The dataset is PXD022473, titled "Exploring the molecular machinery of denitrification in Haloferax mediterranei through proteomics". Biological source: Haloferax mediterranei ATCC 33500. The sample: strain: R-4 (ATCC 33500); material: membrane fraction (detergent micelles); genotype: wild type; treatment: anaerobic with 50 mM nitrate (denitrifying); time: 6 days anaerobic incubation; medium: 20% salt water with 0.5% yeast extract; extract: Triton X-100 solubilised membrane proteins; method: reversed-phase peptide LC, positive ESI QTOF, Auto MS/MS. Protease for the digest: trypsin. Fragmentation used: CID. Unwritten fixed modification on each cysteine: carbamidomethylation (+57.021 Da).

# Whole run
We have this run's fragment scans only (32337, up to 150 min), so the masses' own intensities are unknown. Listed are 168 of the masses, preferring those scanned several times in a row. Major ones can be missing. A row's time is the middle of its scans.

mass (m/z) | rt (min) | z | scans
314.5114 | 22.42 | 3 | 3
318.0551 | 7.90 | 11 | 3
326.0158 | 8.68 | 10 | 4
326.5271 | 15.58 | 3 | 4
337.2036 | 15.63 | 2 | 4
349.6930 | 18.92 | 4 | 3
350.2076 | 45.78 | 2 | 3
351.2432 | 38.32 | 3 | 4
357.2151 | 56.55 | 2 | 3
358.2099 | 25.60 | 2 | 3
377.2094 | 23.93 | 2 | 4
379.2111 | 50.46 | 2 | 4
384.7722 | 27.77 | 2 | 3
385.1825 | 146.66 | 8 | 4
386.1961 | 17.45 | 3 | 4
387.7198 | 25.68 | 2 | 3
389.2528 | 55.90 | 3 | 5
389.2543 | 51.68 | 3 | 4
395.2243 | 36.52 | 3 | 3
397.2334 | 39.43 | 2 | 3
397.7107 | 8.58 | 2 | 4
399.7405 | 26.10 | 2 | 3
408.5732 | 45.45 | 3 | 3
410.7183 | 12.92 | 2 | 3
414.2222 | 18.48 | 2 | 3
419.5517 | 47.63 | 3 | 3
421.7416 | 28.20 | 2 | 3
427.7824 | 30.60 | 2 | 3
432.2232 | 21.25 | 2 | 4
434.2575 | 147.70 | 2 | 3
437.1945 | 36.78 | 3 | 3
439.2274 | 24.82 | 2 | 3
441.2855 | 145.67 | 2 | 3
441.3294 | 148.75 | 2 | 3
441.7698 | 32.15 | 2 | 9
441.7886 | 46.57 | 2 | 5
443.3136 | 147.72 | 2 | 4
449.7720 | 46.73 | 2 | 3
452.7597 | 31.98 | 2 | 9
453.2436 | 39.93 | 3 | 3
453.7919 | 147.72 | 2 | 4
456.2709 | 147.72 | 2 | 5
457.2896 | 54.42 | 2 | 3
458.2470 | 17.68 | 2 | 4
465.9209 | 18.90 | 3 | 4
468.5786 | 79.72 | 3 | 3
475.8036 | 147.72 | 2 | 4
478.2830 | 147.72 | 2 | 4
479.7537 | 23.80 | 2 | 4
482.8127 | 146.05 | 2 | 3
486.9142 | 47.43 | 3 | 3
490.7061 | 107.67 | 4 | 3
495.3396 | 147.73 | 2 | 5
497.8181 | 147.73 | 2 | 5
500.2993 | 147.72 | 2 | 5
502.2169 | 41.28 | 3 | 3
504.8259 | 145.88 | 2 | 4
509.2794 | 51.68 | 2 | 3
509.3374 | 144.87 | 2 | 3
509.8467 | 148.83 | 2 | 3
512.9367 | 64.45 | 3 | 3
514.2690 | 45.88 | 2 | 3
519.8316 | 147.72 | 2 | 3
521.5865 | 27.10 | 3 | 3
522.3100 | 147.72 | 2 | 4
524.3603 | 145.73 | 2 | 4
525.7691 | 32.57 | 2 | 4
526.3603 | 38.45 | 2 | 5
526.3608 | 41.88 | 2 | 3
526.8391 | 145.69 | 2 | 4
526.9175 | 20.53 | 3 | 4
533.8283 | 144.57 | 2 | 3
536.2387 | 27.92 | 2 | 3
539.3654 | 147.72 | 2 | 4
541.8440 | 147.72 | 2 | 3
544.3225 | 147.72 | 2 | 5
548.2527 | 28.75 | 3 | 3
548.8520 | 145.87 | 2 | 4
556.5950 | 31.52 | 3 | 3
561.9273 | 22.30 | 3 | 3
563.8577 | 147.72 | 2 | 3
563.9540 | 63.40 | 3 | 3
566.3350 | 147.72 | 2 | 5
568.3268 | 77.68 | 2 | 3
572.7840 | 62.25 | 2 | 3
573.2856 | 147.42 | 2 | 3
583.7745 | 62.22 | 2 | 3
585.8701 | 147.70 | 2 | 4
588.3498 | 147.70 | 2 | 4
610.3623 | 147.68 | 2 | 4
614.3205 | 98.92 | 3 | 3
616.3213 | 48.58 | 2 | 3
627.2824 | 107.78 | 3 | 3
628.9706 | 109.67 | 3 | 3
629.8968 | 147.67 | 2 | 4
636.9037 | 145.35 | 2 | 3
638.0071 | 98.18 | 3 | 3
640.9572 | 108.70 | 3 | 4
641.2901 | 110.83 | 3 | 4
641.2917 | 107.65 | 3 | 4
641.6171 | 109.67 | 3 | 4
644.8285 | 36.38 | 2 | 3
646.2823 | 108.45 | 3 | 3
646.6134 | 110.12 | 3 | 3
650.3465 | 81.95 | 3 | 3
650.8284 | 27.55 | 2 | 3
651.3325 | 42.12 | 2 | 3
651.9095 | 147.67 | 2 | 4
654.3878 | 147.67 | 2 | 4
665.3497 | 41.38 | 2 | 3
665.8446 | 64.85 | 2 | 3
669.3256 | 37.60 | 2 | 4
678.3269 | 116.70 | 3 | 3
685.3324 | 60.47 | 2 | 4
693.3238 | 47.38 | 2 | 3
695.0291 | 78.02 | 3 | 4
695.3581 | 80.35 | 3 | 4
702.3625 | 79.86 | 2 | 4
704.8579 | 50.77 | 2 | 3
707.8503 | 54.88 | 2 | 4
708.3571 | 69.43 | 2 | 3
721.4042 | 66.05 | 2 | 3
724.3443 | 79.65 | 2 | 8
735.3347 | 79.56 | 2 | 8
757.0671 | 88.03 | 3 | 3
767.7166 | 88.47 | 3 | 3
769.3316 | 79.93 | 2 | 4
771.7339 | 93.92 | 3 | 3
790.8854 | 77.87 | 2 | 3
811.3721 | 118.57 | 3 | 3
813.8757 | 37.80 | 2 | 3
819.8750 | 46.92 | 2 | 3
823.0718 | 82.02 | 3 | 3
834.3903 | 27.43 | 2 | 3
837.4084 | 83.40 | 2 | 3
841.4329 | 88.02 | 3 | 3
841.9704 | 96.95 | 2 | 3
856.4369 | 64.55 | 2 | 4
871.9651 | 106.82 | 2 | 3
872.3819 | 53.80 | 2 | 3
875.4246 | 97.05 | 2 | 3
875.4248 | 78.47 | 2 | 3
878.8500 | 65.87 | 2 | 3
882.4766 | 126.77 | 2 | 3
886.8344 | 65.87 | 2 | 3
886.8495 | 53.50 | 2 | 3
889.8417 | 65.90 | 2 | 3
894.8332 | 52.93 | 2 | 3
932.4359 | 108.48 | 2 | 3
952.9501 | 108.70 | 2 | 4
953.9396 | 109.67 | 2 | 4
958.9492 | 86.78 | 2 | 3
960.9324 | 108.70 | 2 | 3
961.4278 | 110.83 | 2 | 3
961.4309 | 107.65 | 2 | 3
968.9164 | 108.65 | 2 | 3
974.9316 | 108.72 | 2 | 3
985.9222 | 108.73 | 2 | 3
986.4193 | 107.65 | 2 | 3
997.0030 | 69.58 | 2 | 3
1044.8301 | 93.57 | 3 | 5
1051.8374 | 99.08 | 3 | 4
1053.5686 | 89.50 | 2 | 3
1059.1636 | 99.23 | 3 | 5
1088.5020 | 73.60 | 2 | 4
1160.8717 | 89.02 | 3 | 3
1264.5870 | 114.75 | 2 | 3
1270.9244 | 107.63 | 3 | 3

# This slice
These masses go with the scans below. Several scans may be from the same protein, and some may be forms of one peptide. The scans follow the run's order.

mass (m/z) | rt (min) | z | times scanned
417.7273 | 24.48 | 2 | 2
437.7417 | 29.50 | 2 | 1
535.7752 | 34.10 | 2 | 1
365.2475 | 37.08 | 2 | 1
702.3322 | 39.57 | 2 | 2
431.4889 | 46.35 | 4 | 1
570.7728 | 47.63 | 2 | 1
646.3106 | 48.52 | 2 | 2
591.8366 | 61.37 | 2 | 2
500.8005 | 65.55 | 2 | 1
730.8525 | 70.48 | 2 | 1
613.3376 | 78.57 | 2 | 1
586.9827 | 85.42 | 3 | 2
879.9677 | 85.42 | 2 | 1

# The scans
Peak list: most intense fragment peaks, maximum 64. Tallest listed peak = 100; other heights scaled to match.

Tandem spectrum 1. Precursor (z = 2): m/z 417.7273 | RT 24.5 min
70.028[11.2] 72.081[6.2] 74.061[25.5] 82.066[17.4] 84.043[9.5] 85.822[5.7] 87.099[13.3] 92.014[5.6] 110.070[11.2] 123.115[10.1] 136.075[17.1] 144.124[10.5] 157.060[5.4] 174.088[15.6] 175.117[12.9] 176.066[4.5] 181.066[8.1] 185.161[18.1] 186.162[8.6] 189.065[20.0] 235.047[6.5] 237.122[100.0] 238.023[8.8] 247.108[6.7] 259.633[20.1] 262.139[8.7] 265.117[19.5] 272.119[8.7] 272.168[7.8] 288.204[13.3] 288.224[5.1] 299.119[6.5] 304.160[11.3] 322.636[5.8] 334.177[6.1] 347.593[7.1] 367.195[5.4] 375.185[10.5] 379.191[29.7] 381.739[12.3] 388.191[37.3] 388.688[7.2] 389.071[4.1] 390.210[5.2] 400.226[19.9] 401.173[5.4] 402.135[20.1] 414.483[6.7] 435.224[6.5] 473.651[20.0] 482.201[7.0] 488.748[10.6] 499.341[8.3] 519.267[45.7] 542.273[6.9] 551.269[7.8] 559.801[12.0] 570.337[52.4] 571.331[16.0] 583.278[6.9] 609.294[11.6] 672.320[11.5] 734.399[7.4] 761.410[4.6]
Best match: TYGIQPR
Estimated confidence: very likely, 95%
Source protein: dolichyl-phosphooligosaccharide-protein glycotransferase (stt3, I3R4Y8)
Peaks accounted for:
ion	m/z
a2	237.122
y5	570.337
a1	74.061
y3	400.226
b2	265.117
immonium Y	136.075
y1	175.117
immonium Q-NH3	84.043
y2	272.168
b2-H2O	247.108
b4	435.224
y6^2	367.195

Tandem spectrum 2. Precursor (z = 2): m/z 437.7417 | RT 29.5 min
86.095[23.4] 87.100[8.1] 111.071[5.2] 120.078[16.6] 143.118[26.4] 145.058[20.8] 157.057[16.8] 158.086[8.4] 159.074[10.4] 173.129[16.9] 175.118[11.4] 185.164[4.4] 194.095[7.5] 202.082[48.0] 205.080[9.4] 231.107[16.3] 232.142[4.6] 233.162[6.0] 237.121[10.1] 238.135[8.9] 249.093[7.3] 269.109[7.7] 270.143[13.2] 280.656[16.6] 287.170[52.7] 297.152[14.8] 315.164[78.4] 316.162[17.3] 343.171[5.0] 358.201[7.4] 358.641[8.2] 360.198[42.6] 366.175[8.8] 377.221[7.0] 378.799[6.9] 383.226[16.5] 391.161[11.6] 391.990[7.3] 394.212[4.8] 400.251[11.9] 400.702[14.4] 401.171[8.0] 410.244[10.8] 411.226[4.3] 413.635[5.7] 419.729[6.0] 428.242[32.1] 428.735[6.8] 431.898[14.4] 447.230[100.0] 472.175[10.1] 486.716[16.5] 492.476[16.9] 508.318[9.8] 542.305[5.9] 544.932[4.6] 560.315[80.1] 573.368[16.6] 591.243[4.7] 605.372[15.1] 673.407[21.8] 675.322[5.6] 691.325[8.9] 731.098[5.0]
Best match: SGGLLSGAGR
Estimated confidence: near certain, 99%
Source protein: Branched-chain amino acid ABC transporter permease (livM-3, I3R5M1)
Peaks accounted for:
ion	m/z
y5	447.230
y6	560.315
b4	315.164
a4	287.170
b3	202.082
y4	360.198
b5	428.242
immonium L/I	86.095
y7	673.407
y6^2	280.656
b4-H2O	297.152
a5	400.251
y1	175.118
b5-H2O	410.244
prec-H2O^2	428.735
y6-H2O	542.305
y4-NH3	343.171
y2	232.142

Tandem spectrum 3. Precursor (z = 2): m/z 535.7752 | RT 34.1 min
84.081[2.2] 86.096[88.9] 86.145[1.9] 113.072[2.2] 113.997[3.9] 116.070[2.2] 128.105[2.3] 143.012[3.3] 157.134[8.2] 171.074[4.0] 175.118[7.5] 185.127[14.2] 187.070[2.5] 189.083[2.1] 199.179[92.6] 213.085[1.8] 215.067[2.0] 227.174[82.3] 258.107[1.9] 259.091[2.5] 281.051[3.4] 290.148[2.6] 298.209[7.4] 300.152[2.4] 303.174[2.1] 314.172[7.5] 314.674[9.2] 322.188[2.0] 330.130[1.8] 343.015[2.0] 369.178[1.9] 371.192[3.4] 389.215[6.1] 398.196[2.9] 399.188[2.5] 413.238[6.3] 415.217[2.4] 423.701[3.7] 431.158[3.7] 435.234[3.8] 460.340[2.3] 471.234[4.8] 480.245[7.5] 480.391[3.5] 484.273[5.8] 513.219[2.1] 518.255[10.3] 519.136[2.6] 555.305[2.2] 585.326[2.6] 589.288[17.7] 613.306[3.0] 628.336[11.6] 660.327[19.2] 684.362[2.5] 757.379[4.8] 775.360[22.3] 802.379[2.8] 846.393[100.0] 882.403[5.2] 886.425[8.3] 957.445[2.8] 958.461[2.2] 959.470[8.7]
Best match: LAEEPDIGAR
Estimated confidence: near certain, 99%
Source protein: Potassium transporter TrkH (trkH, I3R3G3)
Peaks accounted for:
ion	m/z
immonium L/I	86.096
b2	185.127
y6	628.336
y6^2	314.674
y8	886.425
a2	157.134
y1	175.118
b3	314.172
y7	757.379
y9	957.445
y3	303.174
internal-AEE	330.130

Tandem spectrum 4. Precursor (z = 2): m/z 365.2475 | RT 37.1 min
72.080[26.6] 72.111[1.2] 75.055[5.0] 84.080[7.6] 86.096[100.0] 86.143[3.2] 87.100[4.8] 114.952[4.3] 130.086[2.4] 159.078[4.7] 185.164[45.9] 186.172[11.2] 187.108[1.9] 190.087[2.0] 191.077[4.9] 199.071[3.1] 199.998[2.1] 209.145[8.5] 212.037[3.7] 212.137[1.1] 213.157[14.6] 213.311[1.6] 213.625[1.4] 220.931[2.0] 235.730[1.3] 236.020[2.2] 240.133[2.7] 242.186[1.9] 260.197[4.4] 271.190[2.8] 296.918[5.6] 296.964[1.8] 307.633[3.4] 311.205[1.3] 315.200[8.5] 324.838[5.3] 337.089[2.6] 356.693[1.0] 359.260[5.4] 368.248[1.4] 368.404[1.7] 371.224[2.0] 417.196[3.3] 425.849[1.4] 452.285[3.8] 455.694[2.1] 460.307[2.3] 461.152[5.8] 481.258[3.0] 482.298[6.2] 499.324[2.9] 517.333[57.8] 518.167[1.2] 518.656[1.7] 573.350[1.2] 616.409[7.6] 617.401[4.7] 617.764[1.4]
Best match: LVGTVLK
Estimated confidence: toss-up, 60%
Source protein: Potassium transporter TrkH (trkH, I3R3G3), if the peptide is right
Peaks accounted for:
ion	m/z
immonium L/I	86.096
y5	517.333
a2	185.164
immonium V	72.080
b2	213.157
immonium K-NH3	84.080
y3	359.260
immonium L/I isotope	87.100
y2	260.197
b5-H2O	452.285
y5-H2O	499.324
y1-NH3	130.086
y4	460.307
b4	371.224
a3	242.186

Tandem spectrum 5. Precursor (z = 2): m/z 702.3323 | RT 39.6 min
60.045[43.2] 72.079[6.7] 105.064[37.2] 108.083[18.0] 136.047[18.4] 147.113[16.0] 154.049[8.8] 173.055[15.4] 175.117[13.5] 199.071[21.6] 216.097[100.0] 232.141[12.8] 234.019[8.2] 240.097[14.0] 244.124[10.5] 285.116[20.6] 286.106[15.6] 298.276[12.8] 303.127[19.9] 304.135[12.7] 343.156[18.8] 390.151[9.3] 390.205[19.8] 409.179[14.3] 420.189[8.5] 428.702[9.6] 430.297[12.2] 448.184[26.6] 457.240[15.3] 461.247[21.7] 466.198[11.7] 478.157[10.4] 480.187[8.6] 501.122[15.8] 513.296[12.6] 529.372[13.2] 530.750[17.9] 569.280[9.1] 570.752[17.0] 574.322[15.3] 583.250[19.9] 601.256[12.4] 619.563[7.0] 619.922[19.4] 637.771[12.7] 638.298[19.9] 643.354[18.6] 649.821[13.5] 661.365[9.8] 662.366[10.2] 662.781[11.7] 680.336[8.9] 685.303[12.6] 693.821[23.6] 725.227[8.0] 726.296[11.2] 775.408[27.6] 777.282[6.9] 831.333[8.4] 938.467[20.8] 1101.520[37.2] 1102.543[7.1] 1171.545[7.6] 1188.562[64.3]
Best match: SQSYYNSIASAGR
Estimated confidence: near certain, 99%
Source protein: dolichyl-phosphooligosaccharide-protein glycotransferase (stt3, I3R4Y8)
Peaks accounted for:
ion	m/z
b2	216.097
y11	1188.562
a1	60.045
y10	1101.520
y8	775.408
b4-H2O	448.184
prec-NH3^2	693.821
y5	461.247
b2-NH3	199.071
y9	938.467
b3-H2O	285.116
b3	303.127
y4	390.205
y7-H2O	643.354
b3-NH3	286.106
y6	574.322
y12-H2O^2	649.821
y1	175.117
y2	232.141
b4	466.198
y7	661.365
y11-NH3	1171.545

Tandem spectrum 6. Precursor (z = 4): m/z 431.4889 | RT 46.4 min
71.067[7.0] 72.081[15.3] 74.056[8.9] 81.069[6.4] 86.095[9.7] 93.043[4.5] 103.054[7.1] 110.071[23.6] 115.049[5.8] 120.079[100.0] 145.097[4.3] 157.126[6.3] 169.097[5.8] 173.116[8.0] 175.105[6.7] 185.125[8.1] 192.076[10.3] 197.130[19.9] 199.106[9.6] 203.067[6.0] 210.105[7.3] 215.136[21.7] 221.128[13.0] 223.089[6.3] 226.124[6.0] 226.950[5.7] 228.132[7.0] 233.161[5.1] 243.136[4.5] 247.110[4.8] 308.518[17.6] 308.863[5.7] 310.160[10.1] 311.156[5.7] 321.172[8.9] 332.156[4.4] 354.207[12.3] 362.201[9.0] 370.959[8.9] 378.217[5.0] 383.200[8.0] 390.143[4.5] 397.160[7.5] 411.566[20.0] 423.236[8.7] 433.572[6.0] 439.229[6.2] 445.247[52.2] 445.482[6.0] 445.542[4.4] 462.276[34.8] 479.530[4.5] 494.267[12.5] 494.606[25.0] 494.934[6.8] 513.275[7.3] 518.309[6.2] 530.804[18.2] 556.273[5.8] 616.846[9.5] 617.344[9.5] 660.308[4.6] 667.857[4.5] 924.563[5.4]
Best match: ELFTTAHPEAVRPVR
Estimated confidence: very likely, 85%
Source protein: Potassium transporter TrkH (trkH, I3R3G3)
Peaks accounted for:
ion	m/z
immonium F	120.079
y12^3	445.247
y8^2	462.276
immonium H	110.071
a2	215.136
y11^3	411.566
internal-PV	197.130
y9^2	530.804
y8^3	308.518
immonium V	72.081
y13^3	494.267
y9^3	354.207
immonium L/I	86.095
y11^2 isotope	617.344
y11^2	616.846
a3	362.201
b2	243.136

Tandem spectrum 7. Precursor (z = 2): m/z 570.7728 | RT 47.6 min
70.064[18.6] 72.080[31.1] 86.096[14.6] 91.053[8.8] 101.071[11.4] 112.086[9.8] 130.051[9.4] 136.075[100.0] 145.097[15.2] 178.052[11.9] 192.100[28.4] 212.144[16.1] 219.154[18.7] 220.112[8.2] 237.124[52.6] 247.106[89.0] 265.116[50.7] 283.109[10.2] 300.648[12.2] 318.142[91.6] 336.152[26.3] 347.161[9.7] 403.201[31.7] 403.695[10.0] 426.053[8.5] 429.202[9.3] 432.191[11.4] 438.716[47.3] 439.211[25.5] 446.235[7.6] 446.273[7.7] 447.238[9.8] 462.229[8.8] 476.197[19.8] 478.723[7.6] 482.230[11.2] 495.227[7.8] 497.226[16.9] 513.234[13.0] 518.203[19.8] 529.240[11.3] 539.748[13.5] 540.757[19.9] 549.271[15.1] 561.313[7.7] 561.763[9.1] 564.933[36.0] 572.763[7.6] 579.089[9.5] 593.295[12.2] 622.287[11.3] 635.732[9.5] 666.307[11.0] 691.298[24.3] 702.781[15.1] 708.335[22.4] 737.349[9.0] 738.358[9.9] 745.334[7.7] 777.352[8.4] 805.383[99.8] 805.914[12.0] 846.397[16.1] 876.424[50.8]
Best match: YTAPDFVGDR
Estimated confidence: near certain, 99%
Source protein: Cation acetate symporter (ssf, I3R9Q7)
Peaks accounted for:
ion	m/z
immonium Y	136.075
y7	805.383
b3-H2O	318.142
b2-H2O	247.106
a2	237.124
y8	876.424
b2	265.116
y8^2	438.716
y7^2	403.201
immonium V	72.080
b3	336.152
y6-NH3	691.298
y6	708.335
immonium P	70.064
y5	593.295
immonium R-NH3	112.086
y3	347.161
y4-NH3	429.202
prec-H2O^2	561.763
y4	446.235

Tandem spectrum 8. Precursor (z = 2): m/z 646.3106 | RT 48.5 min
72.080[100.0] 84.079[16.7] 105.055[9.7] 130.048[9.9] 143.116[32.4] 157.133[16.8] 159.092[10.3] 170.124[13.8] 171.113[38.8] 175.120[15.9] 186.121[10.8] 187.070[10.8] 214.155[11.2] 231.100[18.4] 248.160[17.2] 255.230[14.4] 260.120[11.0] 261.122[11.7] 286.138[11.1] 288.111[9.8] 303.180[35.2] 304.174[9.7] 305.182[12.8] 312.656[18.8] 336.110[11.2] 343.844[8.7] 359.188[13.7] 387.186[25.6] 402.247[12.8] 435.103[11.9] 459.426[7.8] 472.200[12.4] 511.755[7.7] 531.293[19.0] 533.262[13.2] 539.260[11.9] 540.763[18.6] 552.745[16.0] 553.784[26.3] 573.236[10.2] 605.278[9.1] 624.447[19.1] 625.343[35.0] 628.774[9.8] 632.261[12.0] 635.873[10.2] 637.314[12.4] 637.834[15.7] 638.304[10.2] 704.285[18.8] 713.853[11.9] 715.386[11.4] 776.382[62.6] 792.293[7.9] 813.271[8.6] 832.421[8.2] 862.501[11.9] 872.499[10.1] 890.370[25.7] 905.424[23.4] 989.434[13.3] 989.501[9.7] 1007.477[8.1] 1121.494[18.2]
Best match: VADTEGMWVAGR
Estimated confidence: near certain, 99%
Source protein: Cation acetate symporter (ssf, I3R9Q7)
Peaks accounted for:
ion	m/z
immonium V	72.080
y7	776.382
b2	171.113
y3	303.180
a2	143.116
b8	890.370
b4	387.186
y8	905.424
b7	704.285
y10	1121.494
y10-NH3^2	552.745
y1	175.120
a4	359.188
b9	989.434
y4	402.247
prec-H2O^2	637.314
b3	286.138
internal-AD	187.070
immonium W	159.092

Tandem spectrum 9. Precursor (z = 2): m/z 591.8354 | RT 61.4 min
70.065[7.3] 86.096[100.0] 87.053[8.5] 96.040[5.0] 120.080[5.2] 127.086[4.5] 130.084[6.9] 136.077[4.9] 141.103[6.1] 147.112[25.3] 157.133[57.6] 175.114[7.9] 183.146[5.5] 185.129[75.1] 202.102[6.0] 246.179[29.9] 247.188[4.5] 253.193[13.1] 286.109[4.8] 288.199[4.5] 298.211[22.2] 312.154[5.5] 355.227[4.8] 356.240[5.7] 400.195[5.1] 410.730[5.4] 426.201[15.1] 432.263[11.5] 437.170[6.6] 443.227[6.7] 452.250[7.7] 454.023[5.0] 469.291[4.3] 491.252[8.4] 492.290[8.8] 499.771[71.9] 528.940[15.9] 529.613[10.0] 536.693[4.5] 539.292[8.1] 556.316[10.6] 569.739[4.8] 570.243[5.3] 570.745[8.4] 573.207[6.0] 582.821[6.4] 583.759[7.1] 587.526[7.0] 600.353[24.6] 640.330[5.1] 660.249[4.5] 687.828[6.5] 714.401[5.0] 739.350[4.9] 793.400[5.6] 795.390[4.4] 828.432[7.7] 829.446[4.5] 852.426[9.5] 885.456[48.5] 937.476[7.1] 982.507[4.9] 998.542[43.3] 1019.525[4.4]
Best match: ALLGNNPAWVK
Estimated confidence: near certain, 99%
Source protein: dolichyl-phosphooligosaccharide-protein glycotransferase (stt3, I3R4Y8)
Peaks accounted for:
ion	m/z
immonium L/I	86.096
b2	185.129
y9^2	499.771
a2	157.133
y8	885.456
y9	998.542
y2	246.179
y1	147.112
y5	600.353
b3	298.211
y3	432.263
y10^2	556.316
immonium N	87.053
y9-NH3^2	491.252
b5-NH3	452.250
y7	828.432
immonium P	70.065
b9	937.476
y1-NH3	130.084
y8^2	443.227
prec-H2O^2	582.821
y6	714.401
b4	355.227
b10-NH3	1019.525

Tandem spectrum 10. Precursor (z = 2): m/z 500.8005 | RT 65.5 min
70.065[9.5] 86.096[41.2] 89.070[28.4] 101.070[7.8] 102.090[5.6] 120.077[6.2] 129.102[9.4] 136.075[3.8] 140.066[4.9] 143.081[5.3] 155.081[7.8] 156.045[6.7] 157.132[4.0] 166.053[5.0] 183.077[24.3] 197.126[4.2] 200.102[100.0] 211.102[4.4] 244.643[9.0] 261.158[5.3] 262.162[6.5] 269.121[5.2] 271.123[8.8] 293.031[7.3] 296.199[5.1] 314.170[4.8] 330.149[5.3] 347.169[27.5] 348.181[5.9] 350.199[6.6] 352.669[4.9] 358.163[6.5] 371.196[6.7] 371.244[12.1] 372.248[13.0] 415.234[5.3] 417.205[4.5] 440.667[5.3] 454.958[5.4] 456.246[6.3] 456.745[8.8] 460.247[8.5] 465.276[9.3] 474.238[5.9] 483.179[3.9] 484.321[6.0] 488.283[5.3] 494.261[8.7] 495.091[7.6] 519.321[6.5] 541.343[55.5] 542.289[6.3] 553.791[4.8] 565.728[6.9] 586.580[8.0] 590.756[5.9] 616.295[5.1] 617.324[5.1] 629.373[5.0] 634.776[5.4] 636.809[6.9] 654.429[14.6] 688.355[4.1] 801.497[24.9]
Best match: AQFIGIPVR
Estimated confidence: near certain, 99%
Source protein: Branched-chain amino acid ABC transporter permease (livM-3, I3R5M1)
Peaks accounted for:
ion	m/z
b2	200.102
y5	541.343
immonium L/I	86.096
b3	347.169
y7	801.497
b2-NH3	183.077
y6	654.429
y3	371.244
immonium P	70.065
y8^2	465.276
b4	460.247
immonium Q	101.070
immonium F	120.077
y4	484.321
b3-NH3	330.149
internal-FI	261.158
internal-PV	197.126

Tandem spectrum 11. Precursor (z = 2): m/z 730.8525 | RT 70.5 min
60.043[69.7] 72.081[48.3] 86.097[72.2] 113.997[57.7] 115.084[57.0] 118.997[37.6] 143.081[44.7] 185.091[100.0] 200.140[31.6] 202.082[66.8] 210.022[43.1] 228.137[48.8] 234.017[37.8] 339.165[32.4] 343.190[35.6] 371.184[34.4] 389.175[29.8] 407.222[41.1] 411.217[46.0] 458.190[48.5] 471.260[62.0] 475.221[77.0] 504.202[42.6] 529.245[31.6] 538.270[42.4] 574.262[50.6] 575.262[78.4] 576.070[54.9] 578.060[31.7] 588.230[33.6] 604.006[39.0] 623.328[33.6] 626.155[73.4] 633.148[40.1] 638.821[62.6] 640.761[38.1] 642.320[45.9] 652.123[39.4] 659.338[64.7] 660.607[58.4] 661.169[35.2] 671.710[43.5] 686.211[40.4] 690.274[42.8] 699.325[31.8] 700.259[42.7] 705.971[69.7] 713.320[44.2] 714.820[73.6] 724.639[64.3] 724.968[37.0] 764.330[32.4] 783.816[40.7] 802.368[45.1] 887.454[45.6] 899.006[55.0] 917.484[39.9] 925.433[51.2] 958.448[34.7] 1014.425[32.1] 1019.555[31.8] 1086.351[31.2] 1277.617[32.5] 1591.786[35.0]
Best match: SPFGNALDAIGQDR
Estimated confidence: very likely, 90%
Source protein: Branched-chain amino acid ABC transporter permease (livM-3, I3R5M1)
Peaks accounted for:
ion	m/z
b2	185.091
y4	475.221
immonium L/I	86.097
immonium S	60.043
y6	659.338
y12^2	638.821
b6	574.262
y4-NH3	458.190
y6-NH3	642.320
y8	887.454
b8	802.368
b4	389.175

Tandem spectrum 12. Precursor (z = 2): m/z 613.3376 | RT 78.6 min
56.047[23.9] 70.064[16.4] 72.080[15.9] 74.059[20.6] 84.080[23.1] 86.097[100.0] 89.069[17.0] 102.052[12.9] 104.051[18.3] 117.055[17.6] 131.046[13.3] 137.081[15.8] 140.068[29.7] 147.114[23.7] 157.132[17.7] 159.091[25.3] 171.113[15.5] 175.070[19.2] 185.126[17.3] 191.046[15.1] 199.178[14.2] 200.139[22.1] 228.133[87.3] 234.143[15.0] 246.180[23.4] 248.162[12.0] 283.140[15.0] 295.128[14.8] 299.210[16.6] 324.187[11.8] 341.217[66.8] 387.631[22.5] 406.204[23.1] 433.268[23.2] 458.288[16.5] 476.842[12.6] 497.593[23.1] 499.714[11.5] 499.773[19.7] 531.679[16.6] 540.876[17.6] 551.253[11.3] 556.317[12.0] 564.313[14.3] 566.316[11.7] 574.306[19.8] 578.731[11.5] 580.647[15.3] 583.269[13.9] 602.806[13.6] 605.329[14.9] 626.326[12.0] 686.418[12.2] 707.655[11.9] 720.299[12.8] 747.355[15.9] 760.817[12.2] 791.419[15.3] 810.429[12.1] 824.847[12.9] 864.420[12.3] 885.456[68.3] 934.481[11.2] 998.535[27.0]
Against scan 9, the neutral mass is about 43.00 Da heavier. Recurring here: that scan's y1, y2, y8, y9, y9^2 and y10^2. Shifted by that mass: scan 9's b2 to 228.133, b3 to 341.217.
Best match: [Carbamyl]-ALLGNNPAWVK
Estimated confidence: very likely, 85%
Source protein: dolichyl-phosphooligosaccharide-protein glycotransferase (stt3, I3R4Y8)
Peaks accounted for:
ion	m/z
immonium L/I	86.097
b2	228.133
y8	885.456
b3	341.217
y9	998.535
immonium W	159.091
y1	147.114
y2	246.180
immonium K-NH3	84.080
y7-NH3^2	406.204
a2	200.139
y9^2	499.773
immonium P	70.064
immonium V	72.080
internal-LG	171.113
internal-NPA	283.140
y10^2	556.317
b6	626.326

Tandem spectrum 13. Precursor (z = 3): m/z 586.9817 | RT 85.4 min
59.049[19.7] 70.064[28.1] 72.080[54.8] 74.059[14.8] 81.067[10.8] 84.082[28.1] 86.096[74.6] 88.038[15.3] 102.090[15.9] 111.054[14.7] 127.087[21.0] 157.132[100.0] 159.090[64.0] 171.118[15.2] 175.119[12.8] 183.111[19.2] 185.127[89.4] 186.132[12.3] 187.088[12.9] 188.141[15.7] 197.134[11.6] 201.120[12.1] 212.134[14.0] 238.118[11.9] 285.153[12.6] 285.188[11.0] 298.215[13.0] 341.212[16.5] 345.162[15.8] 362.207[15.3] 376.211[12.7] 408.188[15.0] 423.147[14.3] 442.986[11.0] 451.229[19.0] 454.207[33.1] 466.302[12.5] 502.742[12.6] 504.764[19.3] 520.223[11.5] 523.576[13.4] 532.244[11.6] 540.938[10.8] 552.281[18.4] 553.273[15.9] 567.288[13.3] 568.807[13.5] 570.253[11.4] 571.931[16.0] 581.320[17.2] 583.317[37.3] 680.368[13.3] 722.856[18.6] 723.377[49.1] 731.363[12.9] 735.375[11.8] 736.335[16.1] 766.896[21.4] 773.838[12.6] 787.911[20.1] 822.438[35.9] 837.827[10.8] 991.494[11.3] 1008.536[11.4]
Compared with scan 9, the neutral mass is about 576.27 Da heavier. Recurring here: scan 9's b2 and b3. Moved by the same mass, divided by the ion's charge: scan 9's y1 to 723.377 (y5 here), y2 to 822.438 (y6 here), y3 to 1008.536 (y7 here), y8^2 to 731.363 (y12^2 here), y9^2 to 787.911 (y13^2 here).
Best match: ALLGNNPAWVK[Carbamyl]TFER
Estimated confidence: very likely, 90%
Source protein: dolichyl-phosphooligosaccharide-protein glycotransferase (stt3, I3R4Y8)
Peaks accounted for:
ion	m/z
a2	157.132
b2	185.127
immonium L/I	86.096
immonium W	159.090
immonium V	72.080
y5	723.377
b6	583.317
y6	822.438
immonium P	70.064
y13^2	787.911
y7^2	504.764
y3	451.229
y12-NH3^2	722.856
y4	552.281
immonium T	74.059
b7	680.368
b3	298.215
y12^2	731.363
y1	175.119
internal-LGN	285.153
b2 isotope	186.132
y7	1008.536
y7-NH3	991.494

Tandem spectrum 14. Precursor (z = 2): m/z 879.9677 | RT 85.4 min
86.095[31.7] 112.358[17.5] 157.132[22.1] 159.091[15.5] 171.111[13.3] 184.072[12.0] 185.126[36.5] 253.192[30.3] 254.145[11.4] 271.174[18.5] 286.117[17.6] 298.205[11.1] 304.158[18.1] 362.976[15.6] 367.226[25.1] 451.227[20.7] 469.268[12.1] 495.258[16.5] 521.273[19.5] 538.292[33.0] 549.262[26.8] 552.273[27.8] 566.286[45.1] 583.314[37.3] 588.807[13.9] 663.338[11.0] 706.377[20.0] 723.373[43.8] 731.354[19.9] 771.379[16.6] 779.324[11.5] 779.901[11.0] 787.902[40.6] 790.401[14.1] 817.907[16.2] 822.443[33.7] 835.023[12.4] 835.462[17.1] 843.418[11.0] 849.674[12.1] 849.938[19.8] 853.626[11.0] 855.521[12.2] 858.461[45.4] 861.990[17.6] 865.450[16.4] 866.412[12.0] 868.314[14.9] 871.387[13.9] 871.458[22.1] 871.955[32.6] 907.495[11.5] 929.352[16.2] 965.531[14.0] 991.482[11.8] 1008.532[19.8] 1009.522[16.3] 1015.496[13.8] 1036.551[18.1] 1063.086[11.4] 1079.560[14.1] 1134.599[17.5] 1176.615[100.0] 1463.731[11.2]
The same neutral mass as scan 13, in a different charge state and at about the same time. Shared peaks include that scan's b6, y3, y4, y5, y6, y7, y12^2 and y13^2.
Best match: ALLGNNPAWVK[Carbamyl]TFER
Estimated confidence: very likely, 90%
Source protein: dolichyl-phosphooligosaccharide-protein glycotransferase (stt3, I3R4Y8)
Peaks accounted for:
ion	m/z
y9	1176.615
b6-NH3	566.286
y5	723.373
y13^2	787.902
b6	583.314
b2	185.126
y6	822.443
prec-NH3^2 isotope	871.955
immonium L/I	86.095
y4	552.273
internal-K[Carbamyl]TFE	549.262
a2	157.132
prec-NH3^2	871.458
y3	451.227
y12^2	731.354
y7	1008.532
internal-VK[Carbamyl]	271.174
y2	304.158
b10	1036.551
immonium W	159.091
y8	1079.560
y9^2	588.807
internal-LG	171.111
b5	469.268
y7-NH3	991.482
b3	298.205
b7-NH3	663.338

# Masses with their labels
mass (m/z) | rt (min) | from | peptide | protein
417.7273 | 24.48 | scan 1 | TYGIQPR | stt3
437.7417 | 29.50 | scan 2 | SGGLLSGAGR | livM-3
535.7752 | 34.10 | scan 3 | LAEEPDIGAR | trkH
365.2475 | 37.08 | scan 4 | LVGTVLK (uncertain) | trkH, if the peptide is right
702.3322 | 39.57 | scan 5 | SQSYYNSIASAGR | stt3
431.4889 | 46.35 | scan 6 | ELFTTAHPEAVRPVR | trkH
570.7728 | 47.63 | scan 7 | YTAPDFVGDR | ssf
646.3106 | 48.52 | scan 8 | VADTEGMWVAGR | ssf
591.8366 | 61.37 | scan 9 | ALLGNNPAWVK | stt3
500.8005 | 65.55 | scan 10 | AQFIGIPVR | livM-3
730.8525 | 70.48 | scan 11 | SPFGNALDAIGQDR | livM-3
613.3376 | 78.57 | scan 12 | [Carbamyl]-ALLGNNPAWVK | stt3
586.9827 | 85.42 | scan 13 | ALLGNNPAWVK[Carbamyl]TFER | stt3
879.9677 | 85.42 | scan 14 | ALLGNNPAWVK[Carbamyl]TFER | stt3

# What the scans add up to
- Scans 1, 5, 9, 12, 13 and 14: 4 peptides of dolichyl-phosphooligosaccharide-protein glycotransferase (stt3, I3R4Y8). These scans cover residues 853-887 of its 1047 residues.
- Scans 2, 10 and 11: 3 peptides of Branched-chain amino acid ABC transporter permease (livM-3, I3R5M1). These scans cover residues 193-206, 209-217 and 320-329 of its 367 residues.
- Scans 3 and 6: 2 peptides of Potassium transporter TrkH (trkH, I3R3G3). These scans cover residues 59-68 and 412-426 of its 534 residues. Scan 4 may belong here too.
- Scans 7 and 8: 2 peptides of Cation acetate symporter (ssf, I3R9Q7). These scans cover residues 46-57 and 120-129 of its 549 residues.